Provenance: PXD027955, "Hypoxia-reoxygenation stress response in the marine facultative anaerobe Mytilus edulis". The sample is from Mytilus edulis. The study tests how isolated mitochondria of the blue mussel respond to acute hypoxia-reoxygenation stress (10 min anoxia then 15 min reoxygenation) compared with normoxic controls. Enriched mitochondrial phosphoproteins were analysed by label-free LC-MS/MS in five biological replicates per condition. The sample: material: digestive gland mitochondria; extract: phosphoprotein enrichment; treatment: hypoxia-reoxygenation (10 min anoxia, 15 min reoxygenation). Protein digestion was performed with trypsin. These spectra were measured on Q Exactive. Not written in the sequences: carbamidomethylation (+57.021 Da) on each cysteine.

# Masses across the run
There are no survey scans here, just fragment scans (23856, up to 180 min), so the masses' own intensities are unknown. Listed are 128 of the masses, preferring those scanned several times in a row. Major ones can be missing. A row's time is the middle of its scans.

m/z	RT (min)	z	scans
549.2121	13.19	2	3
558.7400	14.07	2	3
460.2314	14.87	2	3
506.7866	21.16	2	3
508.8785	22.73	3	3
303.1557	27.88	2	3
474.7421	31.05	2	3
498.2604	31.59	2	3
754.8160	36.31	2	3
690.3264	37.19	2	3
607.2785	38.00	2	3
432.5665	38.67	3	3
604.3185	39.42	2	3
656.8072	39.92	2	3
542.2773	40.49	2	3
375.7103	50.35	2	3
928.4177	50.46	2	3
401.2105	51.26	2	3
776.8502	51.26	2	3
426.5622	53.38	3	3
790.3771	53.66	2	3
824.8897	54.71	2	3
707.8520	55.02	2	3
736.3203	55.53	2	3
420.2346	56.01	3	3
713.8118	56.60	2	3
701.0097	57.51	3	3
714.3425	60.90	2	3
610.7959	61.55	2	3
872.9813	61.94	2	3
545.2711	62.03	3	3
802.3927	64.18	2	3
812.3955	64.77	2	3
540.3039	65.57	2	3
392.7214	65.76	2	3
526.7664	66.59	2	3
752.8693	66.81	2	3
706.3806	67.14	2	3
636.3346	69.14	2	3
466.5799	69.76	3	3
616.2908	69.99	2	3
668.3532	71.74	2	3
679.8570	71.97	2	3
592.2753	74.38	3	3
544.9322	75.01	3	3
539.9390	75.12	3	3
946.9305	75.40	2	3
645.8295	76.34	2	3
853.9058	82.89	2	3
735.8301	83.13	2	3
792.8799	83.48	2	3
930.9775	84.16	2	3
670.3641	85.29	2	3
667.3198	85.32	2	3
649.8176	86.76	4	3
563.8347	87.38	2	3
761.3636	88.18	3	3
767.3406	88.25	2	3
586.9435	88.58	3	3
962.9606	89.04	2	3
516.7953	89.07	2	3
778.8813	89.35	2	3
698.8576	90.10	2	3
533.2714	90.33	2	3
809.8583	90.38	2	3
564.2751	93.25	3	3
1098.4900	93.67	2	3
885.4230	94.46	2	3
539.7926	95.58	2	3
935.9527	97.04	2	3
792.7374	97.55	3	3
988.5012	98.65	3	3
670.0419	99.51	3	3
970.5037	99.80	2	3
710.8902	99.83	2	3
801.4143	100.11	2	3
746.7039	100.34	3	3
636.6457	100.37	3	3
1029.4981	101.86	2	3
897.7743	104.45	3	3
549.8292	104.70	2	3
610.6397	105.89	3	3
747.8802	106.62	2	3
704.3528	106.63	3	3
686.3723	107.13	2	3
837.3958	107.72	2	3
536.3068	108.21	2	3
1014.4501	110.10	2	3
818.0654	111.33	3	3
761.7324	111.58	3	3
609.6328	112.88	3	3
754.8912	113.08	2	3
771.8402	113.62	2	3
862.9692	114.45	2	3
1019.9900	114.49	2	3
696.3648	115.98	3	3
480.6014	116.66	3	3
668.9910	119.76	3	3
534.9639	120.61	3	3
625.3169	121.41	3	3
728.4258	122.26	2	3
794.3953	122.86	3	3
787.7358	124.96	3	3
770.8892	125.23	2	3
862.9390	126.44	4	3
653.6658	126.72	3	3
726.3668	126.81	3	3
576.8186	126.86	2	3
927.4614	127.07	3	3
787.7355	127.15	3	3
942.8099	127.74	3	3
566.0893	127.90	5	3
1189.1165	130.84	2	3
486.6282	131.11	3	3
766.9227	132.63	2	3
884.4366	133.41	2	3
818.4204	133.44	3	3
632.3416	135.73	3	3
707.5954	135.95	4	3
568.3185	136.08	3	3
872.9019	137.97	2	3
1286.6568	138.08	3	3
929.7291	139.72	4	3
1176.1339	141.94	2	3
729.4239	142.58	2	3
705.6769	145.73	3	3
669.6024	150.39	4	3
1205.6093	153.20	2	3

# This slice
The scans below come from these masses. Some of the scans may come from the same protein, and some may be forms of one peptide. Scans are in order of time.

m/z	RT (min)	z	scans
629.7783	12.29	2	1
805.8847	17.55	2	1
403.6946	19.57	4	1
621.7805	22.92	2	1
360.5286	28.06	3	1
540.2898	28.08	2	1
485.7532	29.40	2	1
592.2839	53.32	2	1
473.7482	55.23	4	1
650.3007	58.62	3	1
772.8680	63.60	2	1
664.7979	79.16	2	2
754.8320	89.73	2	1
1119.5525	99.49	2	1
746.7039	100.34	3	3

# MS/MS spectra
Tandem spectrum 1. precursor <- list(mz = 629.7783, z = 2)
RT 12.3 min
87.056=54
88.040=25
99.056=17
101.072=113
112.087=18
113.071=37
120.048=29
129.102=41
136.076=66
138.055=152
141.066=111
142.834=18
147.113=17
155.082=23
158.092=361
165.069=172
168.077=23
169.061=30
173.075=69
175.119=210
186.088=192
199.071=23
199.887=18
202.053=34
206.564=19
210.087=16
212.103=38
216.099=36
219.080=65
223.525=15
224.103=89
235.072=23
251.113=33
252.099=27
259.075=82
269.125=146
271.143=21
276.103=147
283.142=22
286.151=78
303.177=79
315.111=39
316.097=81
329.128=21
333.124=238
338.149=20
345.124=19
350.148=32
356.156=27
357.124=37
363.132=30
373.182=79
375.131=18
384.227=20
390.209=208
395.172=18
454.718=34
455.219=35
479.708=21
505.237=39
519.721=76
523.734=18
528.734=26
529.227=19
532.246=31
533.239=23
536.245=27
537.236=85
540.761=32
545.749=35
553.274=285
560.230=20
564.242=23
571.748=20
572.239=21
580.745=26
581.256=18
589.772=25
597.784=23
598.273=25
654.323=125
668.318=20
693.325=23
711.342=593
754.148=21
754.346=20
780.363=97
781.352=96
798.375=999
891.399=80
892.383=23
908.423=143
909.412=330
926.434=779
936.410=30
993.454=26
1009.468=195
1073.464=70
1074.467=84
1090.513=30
Candidates, best first:
* NAM(+15.99)QSGTYSQR - secure
From: NADH dehydrogenase [ubiquinone] iron-sulfur protein 4, mitochondrial (MEDL_4373, A0A8S3Q3B8)
Explained peaks:
- 87.056: a1
- 101.072: immonium Q
- 112.087: immonium R-NH3
- 136.076: immonium Y
- 158.092: a2
- 168.077: b2-H2O
- 169.061: b2-NH3
- 175.119: y1
- 186.088: b2
- 216.099: internal QS
- 219.080: internal AM(+15.99)
- 269.125: b3-CH4SO
- 276.103: internal M(+15.99)Q
- 286.151: y2-NH3
- 303.177: y2
- 315.111: b3-H2O
- 316.097: b3-NH3
- 333.124: b3
- 345.124: internal M(+15.99)QS-H2O
- 363.132: internal M(+15.99)QS
- 373.182: y3-NH3
- 390.209: y3
- 454.718: y8-H2O²⁺
- 455.219: y8-H2O²⁺+i
- 505.237: y9-CH4SO²⁺
- 536.245: y4-NH3
- 537.236: y9²⁺
- 553.274: y4
- 564.242: y10-NH3²⁺
- 654.323: y5
- 693.325: y6-H2O
- 711.342: y6
- 780.363: y7-H2O
- 781.352: y7-NH3
- 798.375: y7
- 892.383: b9-CH4SO
- 908.423: y8-H2O
- 909.412: y8-NH3
- 926.434: y8
- 1009.468: y9-CH4SO
- 1073.464: y9
- 1074.467: y9+i

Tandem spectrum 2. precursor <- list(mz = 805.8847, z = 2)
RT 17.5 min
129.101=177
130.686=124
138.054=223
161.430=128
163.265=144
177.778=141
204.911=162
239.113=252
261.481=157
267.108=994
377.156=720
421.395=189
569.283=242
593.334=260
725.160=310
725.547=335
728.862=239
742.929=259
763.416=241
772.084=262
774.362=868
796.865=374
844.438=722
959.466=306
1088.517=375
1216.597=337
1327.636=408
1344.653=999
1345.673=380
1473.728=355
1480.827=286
Candidates, best first:
* HEQKEDNHGFITR - secure
From: CRYAB (MEDL_63267, A0A8S3VBZ7)
Explained peaks:
- 239.113: a2
- 267.108: b2
- 377.156: b3-H2O
- 593.334: y5
- 844.438: y7
- 959.466: y8
- 1088.517: y9
- 1216.597: y10
- 1327.636: y11-NH3
- 1344.653: y11
- 1473.728: y12

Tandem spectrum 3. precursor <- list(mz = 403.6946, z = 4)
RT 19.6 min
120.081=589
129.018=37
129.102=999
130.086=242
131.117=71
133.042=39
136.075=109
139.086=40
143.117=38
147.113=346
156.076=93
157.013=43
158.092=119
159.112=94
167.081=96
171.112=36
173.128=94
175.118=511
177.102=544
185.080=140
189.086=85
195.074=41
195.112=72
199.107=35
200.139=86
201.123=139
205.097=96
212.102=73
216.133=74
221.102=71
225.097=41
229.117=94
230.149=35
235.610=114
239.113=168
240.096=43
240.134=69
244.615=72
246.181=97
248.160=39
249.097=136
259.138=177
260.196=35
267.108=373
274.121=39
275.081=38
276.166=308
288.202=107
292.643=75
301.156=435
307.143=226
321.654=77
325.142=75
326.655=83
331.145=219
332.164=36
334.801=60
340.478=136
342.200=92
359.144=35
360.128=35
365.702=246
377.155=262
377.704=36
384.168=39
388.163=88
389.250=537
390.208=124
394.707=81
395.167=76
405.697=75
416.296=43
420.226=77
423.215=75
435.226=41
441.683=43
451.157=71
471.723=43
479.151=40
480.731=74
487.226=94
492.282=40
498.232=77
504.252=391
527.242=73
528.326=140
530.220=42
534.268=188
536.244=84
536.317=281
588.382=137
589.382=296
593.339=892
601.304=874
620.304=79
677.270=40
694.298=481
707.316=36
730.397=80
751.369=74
Candidates, best first:
* HEQKEDN(+0.98)HGFITR - secure
From: CRYAB (MEDL_63267, A0A8S3VBZ7)
Explained peaks:
- 120.081: immonium F
- 158.092: y1-NH3
- 175.118: y1
- 239.113: a2
- 249.097: b2-H2O
- 259.138: y2-NH3
- 267.108: b2
- 276.166: y2
- 326.655: b5²⁺
- 340.478: b8³⁺
- 365.702: y6²⁺
- 377.155: b3-H2O
- 384.168: b6²⁺
- 389.250: y3
- 395.167: b3
- 423.215: y7²⁺
- 441.683: b7²⁺
- 471.723: y8-H2O²⁺
- 480.731: y8²⁺
- 536.244: y9-H2O²⁺
- 536.317: y4
- 593.339: y5
- 730.397: y6

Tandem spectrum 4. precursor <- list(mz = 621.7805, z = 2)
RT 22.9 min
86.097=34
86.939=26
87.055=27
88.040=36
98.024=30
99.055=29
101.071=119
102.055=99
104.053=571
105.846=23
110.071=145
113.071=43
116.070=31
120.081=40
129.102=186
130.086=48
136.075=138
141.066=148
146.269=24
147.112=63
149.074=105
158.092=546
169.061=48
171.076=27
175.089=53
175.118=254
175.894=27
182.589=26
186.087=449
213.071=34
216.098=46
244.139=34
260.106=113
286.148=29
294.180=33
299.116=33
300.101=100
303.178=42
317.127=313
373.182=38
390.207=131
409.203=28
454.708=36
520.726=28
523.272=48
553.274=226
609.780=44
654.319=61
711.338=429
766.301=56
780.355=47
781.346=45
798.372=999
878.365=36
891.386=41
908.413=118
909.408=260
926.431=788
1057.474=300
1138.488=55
Relative to scan 1, this peptide measures about 16.00 Da lighter. Recurring here: that scan's y1, y2, y3, y4, y5, y6, y7 and y8. Moved by the same mass: that scan's b3 to 317.127, y9 to 1057.474.
Candidates, best first:
* NAMQSGTYSQR - secure
From: NADH dehydrogenase [ubiquinone] iron-sulfur protein 4, mitochondrial (MEDL_4373, A0A8S3Q3B8)
Explained peaks:
- 87.055: a1
- 101.071: immonium Q
- 104.053: immonium M
- 136.075: immonium Y
- 158.092: a2
- 169.061: b2-NH3
- 175.118: y1
- 186.087: b2
- 216.098: internal QS
- 260.106: internal MQ
- 286.148: y2-NH3
- 299.116: b3-H2O
- 300.101: b3-NH3
- 303.178: y2
- 317.127: b3
- 373.182: y3-NH3
- 390.207: y3
- 520.726: y9-NH3²⁺
- 553.274: y4
- 654.319: y5
- 711.338: y6
- 780.355: y7-H2O
- 781.346: y7-NH3
- 798.372: y7
- 908.413: y8-H2O
- 909.408: y8-NH3
- 926.431: y8
- 1057.474: y9

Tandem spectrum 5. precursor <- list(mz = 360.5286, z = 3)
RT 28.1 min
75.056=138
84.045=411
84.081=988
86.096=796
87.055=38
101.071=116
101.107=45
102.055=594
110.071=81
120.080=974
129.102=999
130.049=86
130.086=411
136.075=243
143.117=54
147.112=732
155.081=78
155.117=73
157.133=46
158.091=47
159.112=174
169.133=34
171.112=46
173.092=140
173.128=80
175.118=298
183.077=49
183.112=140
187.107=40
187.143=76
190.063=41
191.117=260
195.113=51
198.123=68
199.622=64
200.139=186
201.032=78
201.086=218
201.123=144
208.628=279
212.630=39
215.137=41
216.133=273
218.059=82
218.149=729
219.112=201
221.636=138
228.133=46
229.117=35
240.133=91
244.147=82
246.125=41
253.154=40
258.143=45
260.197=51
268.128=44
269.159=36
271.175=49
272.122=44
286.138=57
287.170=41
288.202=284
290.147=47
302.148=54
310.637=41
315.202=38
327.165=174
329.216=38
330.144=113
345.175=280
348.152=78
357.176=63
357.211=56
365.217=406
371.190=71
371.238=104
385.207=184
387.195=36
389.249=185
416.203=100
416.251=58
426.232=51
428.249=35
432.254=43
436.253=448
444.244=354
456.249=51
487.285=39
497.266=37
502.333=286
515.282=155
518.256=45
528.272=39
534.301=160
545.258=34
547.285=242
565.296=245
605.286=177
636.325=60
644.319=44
Candidates, best first:
* SKEVAEAFAK - secure
From: CRYAB (MEDL_63267, A0A8S3VBZ7)
Explained peaks:
- 84.045: immonium E-H2O
- 84.081: immonium K-NH3
- 101.107: immonium K
- 102.055: immonium E
- 120.080: immonium F
- 129.102: y1-H2O
- 130.086: y1-NH3
- 147.112: y1
- 173.092: b3²⁺
- 183.112: y3²⁺
- 198.123: b2-H2O
- 200.139: y2-H2O
- 201.123: y2-NH3
- 216.133: b2
- 218.149: y2
- 258.143: b5²⁺
- 272.122: internal AEA
- 290.147: internal AFA
- 327.165: b3-H2O
- 330.144: internal EAF-H2O
- 345.175: b3
- 348.152: internal EAF
- 357.211: internal KEV
- 365.217: y3
- 371.190: internal VAEA
- 416.251: a4
- 426.232: b4-H2O
- 428.249: internal KEVA
- 436.253: y4
- 444.244: b4
- 487.285: a5
- 497.266: b5-H2O
- 515.282: b5
- 547.285: y5-H2O
- 565.296: y5
- 644.319: b6

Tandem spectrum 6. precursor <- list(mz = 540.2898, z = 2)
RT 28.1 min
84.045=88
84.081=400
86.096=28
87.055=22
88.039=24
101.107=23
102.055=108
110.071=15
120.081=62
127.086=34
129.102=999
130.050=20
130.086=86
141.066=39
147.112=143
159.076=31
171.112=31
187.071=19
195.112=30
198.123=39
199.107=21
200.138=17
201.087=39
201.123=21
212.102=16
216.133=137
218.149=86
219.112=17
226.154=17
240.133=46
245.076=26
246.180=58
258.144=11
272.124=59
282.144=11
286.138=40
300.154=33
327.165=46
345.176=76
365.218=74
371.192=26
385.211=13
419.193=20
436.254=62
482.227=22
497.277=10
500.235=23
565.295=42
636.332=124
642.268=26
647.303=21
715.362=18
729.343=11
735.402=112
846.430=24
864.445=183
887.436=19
Same neutral mass as scan 5, in a different charge state and at about the same time. The peaks in common include scan 5's b2, b3, b5²⁺, y1, y2, y3, y4 and y5.
Candidates, best first:
* SKEVAEAFAK - secure
From: CRYAB (MEDL_63267, A0A8S3VBZ7)
Explained peaks:
- 84.045: immonium E-H2O
- 84.081: immonium K-NH3
- 101.107: immonium K
- 102.055: immonium E
- 120.081: immonium F
- 129.102: y1-H2O
- 130.086: y1-NH3
- 147.112: y1
- 198.123: b2-H2O
- 199.107: b2-NH3
- 200.138: y2-H2O
- 201.123: y2-NH3
- 216.133: b2
- 218.149: y2
- 258.144: b5²⁺
- 272.124: internal AEA
- 282.144: internal EVA-H2O
- 300.154: internal EVA
- 327.165: b3-H2O
- 345.176: b3
- 365.218: y3
- 371.192: internal VAEA
- 419.193: internal AEAF
- 436.254: y4
- 565.295: y5
- 636.332: y6
- 715.362: b7
- 735.402: y7
- 846.430: y8-H2O
- 864.445: y8

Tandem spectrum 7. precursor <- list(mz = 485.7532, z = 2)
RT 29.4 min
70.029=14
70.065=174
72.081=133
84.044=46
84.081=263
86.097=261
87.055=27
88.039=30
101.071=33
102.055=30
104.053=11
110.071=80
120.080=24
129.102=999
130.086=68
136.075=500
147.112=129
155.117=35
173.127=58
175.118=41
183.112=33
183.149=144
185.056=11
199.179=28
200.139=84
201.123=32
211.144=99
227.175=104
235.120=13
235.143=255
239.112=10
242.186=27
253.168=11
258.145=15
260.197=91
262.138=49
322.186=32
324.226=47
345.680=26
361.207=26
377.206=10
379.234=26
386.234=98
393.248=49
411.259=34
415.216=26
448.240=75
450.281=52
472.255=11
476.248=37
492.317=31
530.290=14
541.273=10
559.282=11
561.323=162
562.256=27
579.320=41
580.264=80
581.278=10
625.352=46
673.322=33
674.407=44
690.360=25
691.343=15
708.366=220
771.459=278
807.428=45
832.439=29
Candidates, best first: unidentified

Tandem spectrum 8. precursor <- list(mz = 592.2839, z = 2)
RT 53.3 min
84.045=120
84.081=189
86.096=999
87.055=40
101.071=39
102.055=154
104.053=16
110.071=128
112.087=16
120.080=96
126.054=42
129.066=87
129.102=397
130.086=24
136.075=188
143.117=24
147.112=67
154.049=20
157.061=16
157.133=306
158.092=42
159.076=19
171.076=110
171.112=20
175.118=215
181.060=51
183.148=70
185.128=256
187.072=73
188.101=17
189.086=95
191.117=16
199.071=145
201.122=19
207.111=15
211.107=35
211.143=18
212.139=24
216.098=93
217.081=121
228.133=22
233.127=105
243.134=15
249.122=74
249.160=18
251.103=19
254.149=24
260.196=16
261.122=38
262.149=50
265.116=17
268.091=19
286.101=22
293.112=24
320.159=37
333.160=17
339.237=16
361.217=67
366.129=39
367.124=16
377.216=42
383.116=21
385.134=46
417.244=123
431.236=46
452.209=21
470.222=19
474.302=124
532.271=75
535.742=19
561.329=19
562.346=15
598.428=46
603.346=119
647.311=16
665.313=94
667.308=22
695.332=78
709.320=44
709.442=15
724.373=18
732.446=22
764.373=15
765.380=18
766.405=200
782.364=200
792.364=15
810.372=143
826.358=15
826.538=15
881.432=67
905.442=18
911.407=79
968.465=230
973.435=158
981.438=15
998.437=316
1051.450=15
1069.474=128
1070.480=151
Candidates, best first:
* TNSDYELVSR - secure
From: Sodium-dependent proline transporter,Sodium- and chloride-dependent neutral and basic amino acid transporter B(0+),Sodium- and chloride-dependent glycine transporter 2 (MEDL_45604, A0A8S3TTL9)
Explained peaks:
- 84.045: immonium E-H2O
- 86.096: immonium L/I
- 87.055: immonium N
- 102.055: immonium E
- 112.087: immonium R-NH3
- 136.075: immonium Y
- 158.092: y1-NH3
- 175.118: y1
- 188.101: a2
- 199.071: b2-NH3
- 216.098: b2
- 262.149: y2
- 286.101: b3-NH3
- 361.217: y3
- 366.129: internal SDY
- 474.302: y4
- 603.346: y5
- 766.405: y6
- 881.432: y7
- 968.465: y8
Looks chimeric with: IASESYDLER (2+, m/z 591.79): b2 185.128, y3 417.244, y4 532.271, y5 695.332, y6 782.364, y7 911.407, y8 998.437, y9 1069.474

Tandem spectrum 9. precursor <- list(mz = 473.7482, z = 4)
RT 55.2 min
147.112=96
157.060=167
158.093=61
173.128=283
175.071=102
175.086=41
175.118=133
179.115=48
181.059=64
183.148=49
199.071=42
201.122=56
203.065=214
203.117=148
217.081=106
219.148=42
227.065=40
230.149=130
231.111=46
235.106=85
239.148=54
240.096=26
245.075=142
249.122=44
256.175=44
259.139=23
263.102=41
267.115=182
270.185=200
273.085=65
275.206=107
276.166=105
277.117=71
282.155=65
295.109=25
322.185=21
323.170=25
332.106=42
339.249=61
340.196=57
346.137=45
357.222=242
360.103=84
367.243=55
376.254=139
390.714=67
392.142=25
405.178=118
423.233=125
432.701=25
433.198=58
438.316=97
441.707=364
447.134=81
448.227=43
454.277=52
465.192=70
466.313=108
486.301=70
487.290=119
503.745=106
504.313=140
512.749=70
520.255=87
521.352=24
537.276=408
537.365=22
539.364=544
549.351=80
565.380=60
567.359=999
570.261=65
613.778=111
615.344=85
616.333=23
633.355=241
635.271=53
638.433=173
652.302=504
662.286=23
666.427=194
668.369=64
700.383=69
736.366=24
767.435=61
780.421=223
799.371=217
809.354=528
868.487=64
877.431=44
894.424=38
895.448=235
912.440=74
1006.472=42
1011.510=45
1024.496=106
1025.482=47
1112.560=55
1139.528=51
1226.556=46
Candidates, best first:
* TVRPLVSDEDFEQTKK - secure
From: NADH dehydrogenase [ubiquinone] iron-sulfur protein 4, mitochondrial (MEDL_4373, A0A8S3Q3B8)
Explained peaks:
- 147.112: y1
- 173.128: a2
- 179.115: b3²⁺
- 201.122: b2
- 275.206: y2
- 332.106: internal SDE
- 340.196: b3-NH3
- 357.222: b3
- 360.103: internal DED
- 367.243: internal RPL
- 376.254: y3
- 390.714: y6²⁺
- 392.142: internal EDF
- 405.178: internal FEQ
- 447.134: internal SDED
- 448.227: y7²⁺
- 454.277: b4
- 466.313: internal VRPL
- 486.301: y4-H2O
- 487.290: y4-NH3
- 503.745: y8-H2O²⁺
- 504.313: y4
- 512.749: y8²⁺
- 539.364: a5
- 549.351: b5-H2O
- 567.359: b5
- 570.261: y9²⁺
- 613.778: y10²⁺
- 615.344: y5-H2O
- 616.333: y5-NH3
- 633.355: y5
- 638.433: a6
- 666.427: b6
- 780.421: y6
- 868.487: b8
- 877.431: y7-H2O
- 895.448: y7
- 1006.472: y8-H2O
- 1024.496: y8
- 1112.560: b10
- 1139.528: y9
- 1226.556: y10

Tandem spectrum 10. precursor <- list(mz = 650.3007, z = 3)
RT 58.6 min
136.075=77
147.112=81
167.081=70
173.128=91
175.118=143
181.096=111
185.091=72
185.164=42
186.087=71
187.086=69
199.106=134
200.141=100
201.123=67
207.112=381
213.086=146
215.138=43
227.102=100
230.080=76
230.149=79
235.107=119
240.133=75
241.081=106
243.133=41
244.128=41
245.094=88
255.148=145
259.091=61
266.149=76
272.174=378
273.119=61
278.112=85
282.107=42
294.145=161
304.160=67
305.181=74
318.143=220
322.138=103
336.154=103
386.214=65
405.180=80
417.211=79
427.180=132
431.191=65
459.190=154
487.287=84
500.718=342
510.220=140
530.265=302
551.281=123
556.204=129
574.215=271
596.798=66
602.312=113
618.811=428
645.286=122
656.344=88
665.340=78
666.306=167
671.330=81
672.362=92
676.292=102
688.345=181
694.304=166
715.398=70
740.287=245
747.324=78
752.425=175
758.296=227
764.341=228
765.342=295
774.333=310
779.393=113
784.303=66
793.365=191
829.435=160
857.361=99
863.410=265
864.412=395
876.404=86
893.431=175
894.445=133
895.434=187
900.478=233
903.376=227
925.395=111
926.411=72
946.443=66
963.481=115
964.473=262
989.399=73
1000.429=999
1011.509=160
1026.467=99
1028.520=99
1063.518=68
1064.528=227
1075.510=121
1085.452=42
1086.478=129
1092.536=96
Candidates, best first:
* M(+15.99)PDVDPSVQANLDKEM(+15.99)K - probable
From: ATPeF0F6 (MEDL_19909, A0A8S3R897)
Explained peaks:
- 147.112: y1
- 181.096: b2-CH4SO
- 230.149: y2-CH4SO
- 245.094: b2
- 294.145: y2
- 405.180: y3-H2O
- 431.191: a4
- 459.190: b4
- 487.287: y4-CH4SO
- 510.220: b5-CH4SO
- 551.281: y4
- 556.204: b5-H2O
- 574.215: b5
- 602.312: y5-CH4SO
- 656.344: y12-CH4SO²⁺
- 666.306: y5
- 688.345: y12²⁺
- 694.304: b7-CH4SO
- 715.398: y6-CH4SO
- 740.287: b7-H2O
- 758.296: b7
- 779.393: y6
- 793.365: b8-CH4SO
- 829.435: y7-CH4SO
- 857.361: b8
- 876.404: y7-NH3
- 893.431: y7
- 900.478: y8-CH4SO
- 964.473: y8
- 1075.510: y9-NH3
- 1092.536: y9

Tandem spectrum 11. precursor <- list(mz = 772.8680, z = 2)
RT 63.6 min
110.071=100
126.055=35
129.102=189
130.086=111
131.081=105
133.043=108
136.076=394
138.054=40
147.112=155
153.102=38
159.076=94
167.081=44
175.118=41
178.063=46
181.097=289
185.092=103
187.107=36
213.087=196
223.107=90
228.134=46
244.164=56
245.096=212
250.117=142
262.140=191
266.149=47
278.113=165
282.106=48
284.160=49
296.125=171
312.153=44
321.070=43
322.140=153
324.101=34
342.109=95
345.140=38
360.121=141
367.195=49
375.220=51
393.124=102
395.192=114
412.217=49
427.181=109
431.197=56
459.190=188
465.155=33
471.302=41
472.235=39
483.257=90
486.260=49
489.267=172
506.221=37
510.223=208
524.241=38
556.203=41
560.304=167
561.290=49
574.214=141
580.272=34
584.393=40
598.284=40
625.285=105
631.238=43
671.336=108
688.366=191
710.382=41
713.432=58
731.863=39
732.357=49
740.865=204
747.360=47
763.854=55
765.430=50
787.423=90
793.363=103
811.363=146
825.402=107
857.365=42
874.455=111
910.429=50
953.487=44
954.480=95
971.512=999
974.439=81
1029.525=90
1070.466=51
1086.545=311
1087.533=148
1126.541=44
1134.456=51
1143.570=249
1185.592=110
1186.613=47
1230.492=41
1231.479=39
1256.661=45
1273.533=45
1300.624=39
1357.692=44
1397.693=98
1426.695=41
Against scan 10, this peptide measures about 404.16 Da lighter. Recurring here: scan 10's b2, b4, b5, b8 and y1. Moved by the same mass, divided by the ion's charge: scan 10's y5 to 262.140 (y2 here), y7 to 489.267 (y4 here), y8 to 560.304 (y5 here), y9 to 688.366 (y6 here), y12²⁺ to 486.260 (y9²⁺ here).
Candidates, best first:
* M(+15.99)PDVDPSVQANLDK - secure
From: ATPeF0F6 (MEDL_19909, A0A8S3R897)
Explained peaks:
- 129.102: y1-H2O
- 130.086: y1-NH3
- 147.112: y1
- 181.097: b2-CH4SO
- 245.096: b2
- 262.140: y2
- 266.149: internal PSV-H2O
- 284.160: internal PSV
- 296.125: b3-CH4SO
- 312.153: internal PDV
- 342.109: b3-H2O
- 360.121: b3
- 375.220: y3
- 395.192: b4-CH4SO
- 412.217: internal PSVQ
- 427.181: internal PDVD
- 431.197: a4
- 459.190: b4
- 472.235: y4-NH3
- 483.257: internal PSVQA
- 486.260: y9²⁺
- 489.267: y4
- 556.203: b5-H2O
- 560.304: y5
- 574.214: b5
- 671.336: y6-NH3
- 688.366: y6
- 740.865: precursor-CH4SO²⁺
- 763.854: precursor-H2O²⁺
- 787.423: y7
- 857.365: b8
- 874.455: y8
- 953.487: y9-H2O
- 954.480: y9-NH3
- 971.512: y9
- 1086.545: y10
- 1185.592: y11
- 1300.624: y12
- 1397.693: y13

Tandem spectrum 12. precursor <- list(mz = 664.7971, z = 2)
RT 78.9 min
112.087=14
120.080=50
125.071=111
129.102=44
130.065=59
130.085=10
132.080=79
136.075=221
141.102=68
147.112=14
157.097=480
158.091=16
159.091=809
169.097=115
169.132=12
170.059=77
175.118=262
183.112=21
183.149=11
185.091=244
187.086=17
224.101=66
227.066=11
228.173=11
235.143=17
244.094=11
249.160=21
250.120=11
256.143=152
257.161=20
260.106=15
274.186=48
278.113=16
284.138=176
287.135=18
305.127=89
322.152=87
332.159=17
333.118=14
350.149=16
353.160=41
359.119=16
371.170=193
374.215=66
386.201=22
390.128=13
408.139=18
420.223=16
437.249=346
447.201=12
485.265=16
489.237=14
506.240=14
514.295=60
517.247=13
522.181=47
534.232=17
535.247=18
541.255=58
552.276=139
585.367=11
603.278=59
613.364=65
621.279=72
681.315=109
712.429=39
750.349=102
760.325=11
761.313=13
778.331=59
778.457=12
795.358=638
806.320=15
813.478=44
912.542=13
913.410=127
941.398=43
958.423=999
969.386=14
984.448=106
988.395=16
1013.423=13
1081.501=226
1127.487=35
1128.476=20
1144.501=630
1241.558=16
Candidates, best first:
* SPWYNEDYVR - secure
From: CRYAB (MEDL_63267, A0A8S3VBZ7)
Explained peaks:
- 112.087: immonium R-NH3
- 136.075: immonium Y
- 157.097: a2
- 158.091: y1-NH3
- 159.091: immonium W
- 175.118: y1
- 185.091: b2
- 244.094: internal NE
- 256.143: internal PW-CO
- 257.161: y2-NH3
- 274.186: y2
- 278.113: internal YN
- 284.138: internal PW
- 322.152: internal WY-CO
- 332.159: y5-H2O²⁺
- 350.149: internal WY
- 353.160: b3-H2O
- 359.119: internal NED
- 371.170: b3
- 390.128: internal EDY-H2O
- 408.139: internal EDY
- 420.223: y3-NH3
- 437.249: y3
- 447.201: internal PWY
- 506.240: a4
- 522.181: internal YNED
- 534.232: b4
- 535.247: y4-NH3
- 552.276: y4
- 621.279: y9²⁺
- 681.315: y5
- 778.331: y6-NH3
- 795.358: y6
- 941.398: y7-NH3
- 958.423: y7
- 1144.501: y8
- 1241.558: y9
Looks chimeric with: KVTNAVVTVPAYFNDAQR (3+, m/z 665.02): y3 374.215, y4 489.237, b5 514.295, y5 603.278, b6 613.364, b7 712.429, y6 750.349, b8 813.478, b9 912.542, y7 913.410, y8 984.448, y9 1081.501

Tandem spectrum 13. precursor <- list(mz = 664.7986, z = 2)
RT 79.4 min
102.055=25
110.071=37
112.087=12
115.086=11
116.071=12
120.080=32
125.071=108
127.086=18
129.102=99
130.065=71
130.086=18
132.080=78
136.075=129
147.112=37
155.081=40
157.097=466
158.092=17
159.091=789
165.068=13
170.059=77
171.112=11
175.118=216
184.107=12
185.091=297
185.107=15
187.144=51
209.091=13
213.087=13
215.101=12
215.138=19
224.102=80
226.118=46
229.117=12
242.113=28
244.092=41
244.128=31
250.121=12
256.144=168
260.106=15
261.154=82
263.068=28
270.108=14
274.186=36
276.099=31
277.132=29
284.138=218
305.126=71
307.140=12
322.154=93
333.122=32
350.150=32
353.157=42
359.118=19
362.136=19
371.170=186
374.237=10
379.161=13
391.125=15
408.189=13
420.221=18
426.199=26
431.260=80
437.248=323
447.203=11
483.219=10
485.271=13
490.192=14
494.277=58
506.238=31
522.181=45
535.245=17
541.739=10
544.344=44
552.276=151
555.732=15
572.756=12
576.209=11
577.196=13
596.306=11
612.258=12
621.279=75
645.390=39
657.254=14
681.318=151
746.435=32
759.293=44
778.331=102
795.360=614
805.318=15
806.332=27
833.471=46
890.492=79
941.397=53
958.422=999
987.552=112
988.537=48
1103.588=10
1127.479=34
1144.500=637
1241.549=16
Same precursor as scan 12. Recurring here: scan 12's y3, y4, y5, y6, y7, y8, y9 and y9²⁺.
Candidates, best first:
* SPWYNEDYVR - secure
From: CRYAB (MEDL_63267, A0A8S3VBZ7)
Explained peaks:
- 102.055: immonium E
- 112.087: immonium R-NH3
- 136.075: immonium Y
- 157.097: a2
- 158.092: y1-NH3
- 159.091: immonium W
- 175.118: y1
- 185.091: b2
- 244.092: internal NE
- 256.144: internal PW-CO
- 274.186: y2
- 284.138: internal PW
- 322.154: internal WY-CO
- 350.150: internal WY
- 353.157: b3-H2O
- 359.118: internal NED
- 371.170: b3
- 420.221: y3-NH3
- 437.248: y3
- 447.203: internal PWY
- 522.181: internal YNED
- 535.245: y4-NH3
- 552.276: y4
- 572.756: y8²⁺
- 621.279: y9²⁺
- 681.318: y5
- 778.331: y6-NH3
- 795.360: y6
- 941.397: y7-NH3
- 958.422: y7
- 1127.479: y8-NH3
- 1144.500: y8
- 1241.549: y9

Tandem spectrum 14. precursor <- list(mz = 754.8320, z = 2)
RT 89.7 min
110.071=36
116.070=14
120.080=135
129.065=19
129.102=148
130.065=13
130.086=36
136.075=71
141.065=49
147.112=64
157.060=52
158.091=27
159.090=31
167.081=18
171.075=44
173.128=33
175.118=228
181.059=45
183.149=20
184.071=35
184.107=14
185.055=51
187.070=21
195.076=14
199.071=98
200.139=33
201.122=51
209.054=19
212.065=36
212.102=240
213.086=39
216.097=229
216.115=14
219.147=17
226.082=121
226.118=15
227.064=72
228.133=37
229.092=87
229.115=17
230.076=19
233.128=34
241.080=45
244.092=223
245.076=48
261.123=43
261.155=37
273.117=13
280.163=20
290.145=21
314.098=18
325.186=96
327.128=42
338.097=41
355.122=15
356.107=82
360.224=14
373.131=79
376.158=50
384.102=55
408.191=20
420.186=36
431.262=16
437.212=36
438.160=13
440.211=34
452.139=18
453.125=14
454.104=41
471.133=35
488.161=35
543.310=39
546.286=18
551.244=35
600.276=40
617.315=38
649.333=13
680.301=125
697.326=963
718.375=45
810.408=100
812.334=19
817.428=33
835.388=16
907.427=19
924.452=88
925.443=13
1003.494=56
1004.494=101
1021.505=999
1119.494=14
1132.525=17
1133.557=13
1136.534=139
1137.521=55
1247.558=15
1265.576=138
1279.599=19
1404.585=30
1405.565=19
Candidates, best first:
* NEEDPNIPYFDR - probable
From: ATPeF0F6 (MEDL_19909, A0A8S3R897)
Explained peaks:
- 120.080: immonium F
- 136.075: immonium Y
- 158.091: y1-NH3
- 175.118: y1
- 184.107: internal PN-CO
- 200.139: internal NI-CO
- 212.102: internal PN
- 213.086: internal DP
- 216.097: a2
- 226.082: b2-H2O
- 227.064: b2-NH3
- 228.133: internal NI
- 233.128: internal PY-CO
- 244.092: b2
- 245.076: internal ED
- 261.123: internal PY
- 273.117: y2-NH3
- 290.145: y2
- 325.186: internal PNI
- 327.128: internal DPN
- 355.122: b3-H2O
- 356.107: b3-NH3
- 373.131: b3
- 408.191: internal PYF
- 420.186: y3-NH3
- 437.212: y3
- 440.211: internal DPNI
- 471.133: b4-NH3
- 488.161: b4
- 600.276: y4
- 680.301: y5-NH3
- 697.326: y5
- 810.408: y6
- 812.334: b7
- 907.427: y7-NH3
- 924.452: y7
- 1003.494: y8-H2O
- 1021.505: y8
- 1119.494: y9-NH3
- 1136.534: y9
- 1247.558: y10-H2O
- 1265.576: y10

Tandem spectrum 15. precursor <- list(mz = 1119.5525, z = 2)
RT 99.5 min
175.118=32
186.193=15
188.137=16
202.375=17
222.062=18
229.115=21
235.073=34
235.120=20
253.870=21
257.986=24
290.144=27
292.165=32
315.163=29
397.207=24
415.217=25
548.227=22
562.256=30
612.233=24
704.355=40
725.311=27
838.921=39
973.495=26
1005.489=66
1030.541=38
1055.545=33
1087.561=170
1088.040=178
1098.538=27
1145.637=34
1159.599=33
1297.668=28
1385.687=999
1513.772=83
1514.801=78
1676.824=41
Candidates, best first:
* LDVSM(+15.99)YKPEELNVTIAEDR - secure
From: CRYAB (MEDL_63267, A0A8S3VBZ7)
Explained peaks:
- 175.118: y1
- 229.115: b2
- 235.073: internal SM(+15.99)
- 290.144: y2
- 292.165: internal YK
- 315.163: internal NVT
- 397.207: b4-H2O
- 415.217: b4
- 562.256: b5
- 704.355: y6
- 725.311: b6
- 838.921: y14²⁺
- 973.495: y17-CH4SO²⁺
- 1005.489: y17²⁺
- 1030.541: y9
- 1159.599: y10
- 1385.687: y12
- 1513.772: y13
- 1676.824: y14

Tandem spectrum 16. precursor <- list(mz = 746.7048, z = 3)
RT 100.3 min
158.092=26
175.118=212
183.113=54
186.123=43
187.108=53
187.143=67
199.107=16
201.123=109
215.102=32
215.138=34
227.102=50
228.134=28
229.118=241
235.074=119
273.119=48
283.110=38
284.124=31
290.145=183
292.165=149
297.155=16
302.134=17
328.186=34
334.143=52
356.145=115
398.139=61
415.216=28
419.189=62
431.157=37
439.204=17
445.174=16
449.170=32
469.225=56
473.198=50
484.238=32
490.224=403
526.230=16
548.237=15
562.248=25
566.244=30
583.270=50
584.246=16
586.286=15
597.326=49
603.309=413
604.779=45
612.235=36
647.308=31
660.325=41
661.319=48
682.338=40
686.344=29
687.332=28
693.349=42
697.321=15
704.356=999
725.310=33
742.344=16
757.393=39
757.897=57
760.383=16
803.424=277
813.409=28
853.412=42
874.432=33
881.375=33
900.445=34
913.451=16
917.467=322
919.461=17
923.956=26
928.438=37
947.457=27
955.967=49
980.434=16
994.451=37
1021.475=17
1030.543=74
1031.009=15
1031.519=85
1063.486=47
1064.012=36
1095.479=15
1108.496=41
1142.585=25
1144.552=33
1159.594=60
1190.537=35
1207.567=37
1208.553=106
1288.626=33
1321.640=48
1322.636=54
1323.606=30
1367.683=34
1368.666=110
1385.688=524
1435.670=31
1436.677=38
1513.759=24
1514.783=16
Same neutral mass as scan 15, at another charge. Shared peaks include scan 15's b5, b6, y1, y2, y6, y9, y10 and y12.
Candidates, best first:
* LDVSM(+15.99)YKPEELNVTIAEDR - secure
From: CRYAB (MEDL_63267, A0A8S3VBZ7)
Explained peaks:
- 158.092: y1-NH3
- 175.118: y1
- 187.108: internal VS
- 187.143: internal TI-CO
- 199.107: internal PE-CO
- 201.123: a2
- 215.102: internal DV
- 215.138: internal TI
- 227.102: internal PE
- 228.134: internal LN
- 229.118: b2
- 235.074: internal SM(+15.99)
- 273.119: y2-NH3
- 284.124: internal DVS-H2O
- 290.145: y2
- 292.165: internal YK
- 302.134: internal DVS
- 328.186: b3
- 334.143: internal VSM(+15.99)
- 356.145: internal PEE
- 398.139: internal SM(+15.99)Y
- 415.216: b4
- 419.189: y3
- 449.170: internal DVSM(+15.99)
- 469.225: internal PEEL
- 473.198: y4-NH3
- 484.238: internal KPEE
- 490.224: y4
- 526.230: internal SM(+15.99)YK
- 562.248: b5
- 583.270: internal PEELN
- 586.286: y5-NH3
- 603.309: y5
- 604.779: b10²⁺
- 661.319: b11²⁺
- 682.338: internal PEELNV
- 686.344: y6-H2O
- 687.332: y6-NH3
- 693.349: y12²⁺
- 697.321: a6
- 704.356: y6
- 725.310: b6
- 757.393: y13²⁺
- 757.897: y13²⁺+i
- 803.424: y7
- 853.412: b7
- 900.445: y8-NH3
- 917.467: y8
- 923.956: y16-CH4SO²⁺
- 947.457: y16-NH3²⁺
- 955.967: y16²⁺
- 1030.543: y9
- 1144.552: b10-CH4SO
- 1159.594: y10
- 1190.537: b10-H2O
- 1208.553: b10
- 1288.626: y11
- 1321.640: b11
- 1322.636: b11+i
- 1367.683: y12-H2O
- 1368.666: y12-NH3
- 1385.688: y12
- 1435.670: b12
- 1436.677: b12+i

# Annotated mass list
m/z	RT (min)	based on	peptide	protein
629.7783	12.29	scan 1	NAM(+15.99)QSGTYSQR	NADH dehydrogenase [ubiquinone] iron-sulfur protein 4, mitochondrial (A0A8S3Q3B8)
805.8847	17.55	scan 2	HEQKEDNHGFITR	CRYAB (A0A8S3VBZ7)
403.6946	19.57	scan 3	HEQKEDN(+0.98)HGFITR	CRYAB (A0A8S3VBZ7)
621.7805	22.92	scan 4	NAMQSGTYSQR	NADH dehydrogenase [ubiquinone] iron-sulfur protein 4, mitochondrial (A0A8S3Q3B8)
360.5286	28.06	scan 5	SKEVAEAFAK	CRYAB (A0A8S3VBZ7)
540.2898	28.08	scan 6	SKEVAEAFAK	CRYAB (A0A8S3VBZ7)
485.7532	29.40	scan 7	unknown	-
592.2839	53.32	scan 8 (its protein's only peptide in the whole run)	TNSDYELVSR	Sodium-dependent proline transporter,Sodium- and chloride-dependent neutral and basic amino acid transporter B(0+),Sodium- and chloride-dependent glycine transporter 2 (A0A8S3TTL9) (rests on one peptide)
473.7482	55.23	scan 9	TVRPLVSDEDFEQTKK	NADH dehydrogenase [ubiquinone] iron-sulfur protein 4, mitochondrial (A0A8S3Q3B8)
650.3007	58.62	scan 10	M(+15.99)PDVDPSVQANLDKEM(+15.99)K	ATPeF0F6 (A0A8S3R897)
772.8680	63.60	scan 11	M(+15.99)PDVDPSVQANLDK	ATPeF0F6 (A0A8S3R897)
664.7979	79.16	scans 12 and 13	SPWYNEDYVR	CRYAB (A0A8S3VBZ7)
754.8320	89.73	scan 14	NEEDPNIPYFDR	ATPeF0F6 (A0A8S3R897)
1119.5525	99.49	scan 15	LDVSM(+15.99)YKPEELNVTIAEDR	CRYAB (A0A8S3VBZ7)
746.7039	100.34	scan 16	LDVSM(+15.99)YKPEELNVTIAEDR	CRYAB (A0A8S3VBZ7)

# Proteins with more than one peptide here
- Scans 1, 4 and 9: 2 peptides of NADH dehydrogenase [ubiquinone] iron-sulfur protein 4, mitochondrial (MEDL_4373, A0A8S3Q3B8). These scans cover residues 54-69 and 135-145 of its 198 residues.
- Scans 2, 3, 5, 6, 12, 13, 15 and 16: 4 peptides of CRYAB (MEDL_63267, A0A8S3VBZ7). These scans cover residues 67-86, 103-121 and 128-140 of its 208 residues.
- Scans 10, 11 and 14: 3 peptides of ATPeF0F6 (MEDL_19909, A0A8S3R897). These scans cover residues 261-277 and 335-346 of its 348 residues.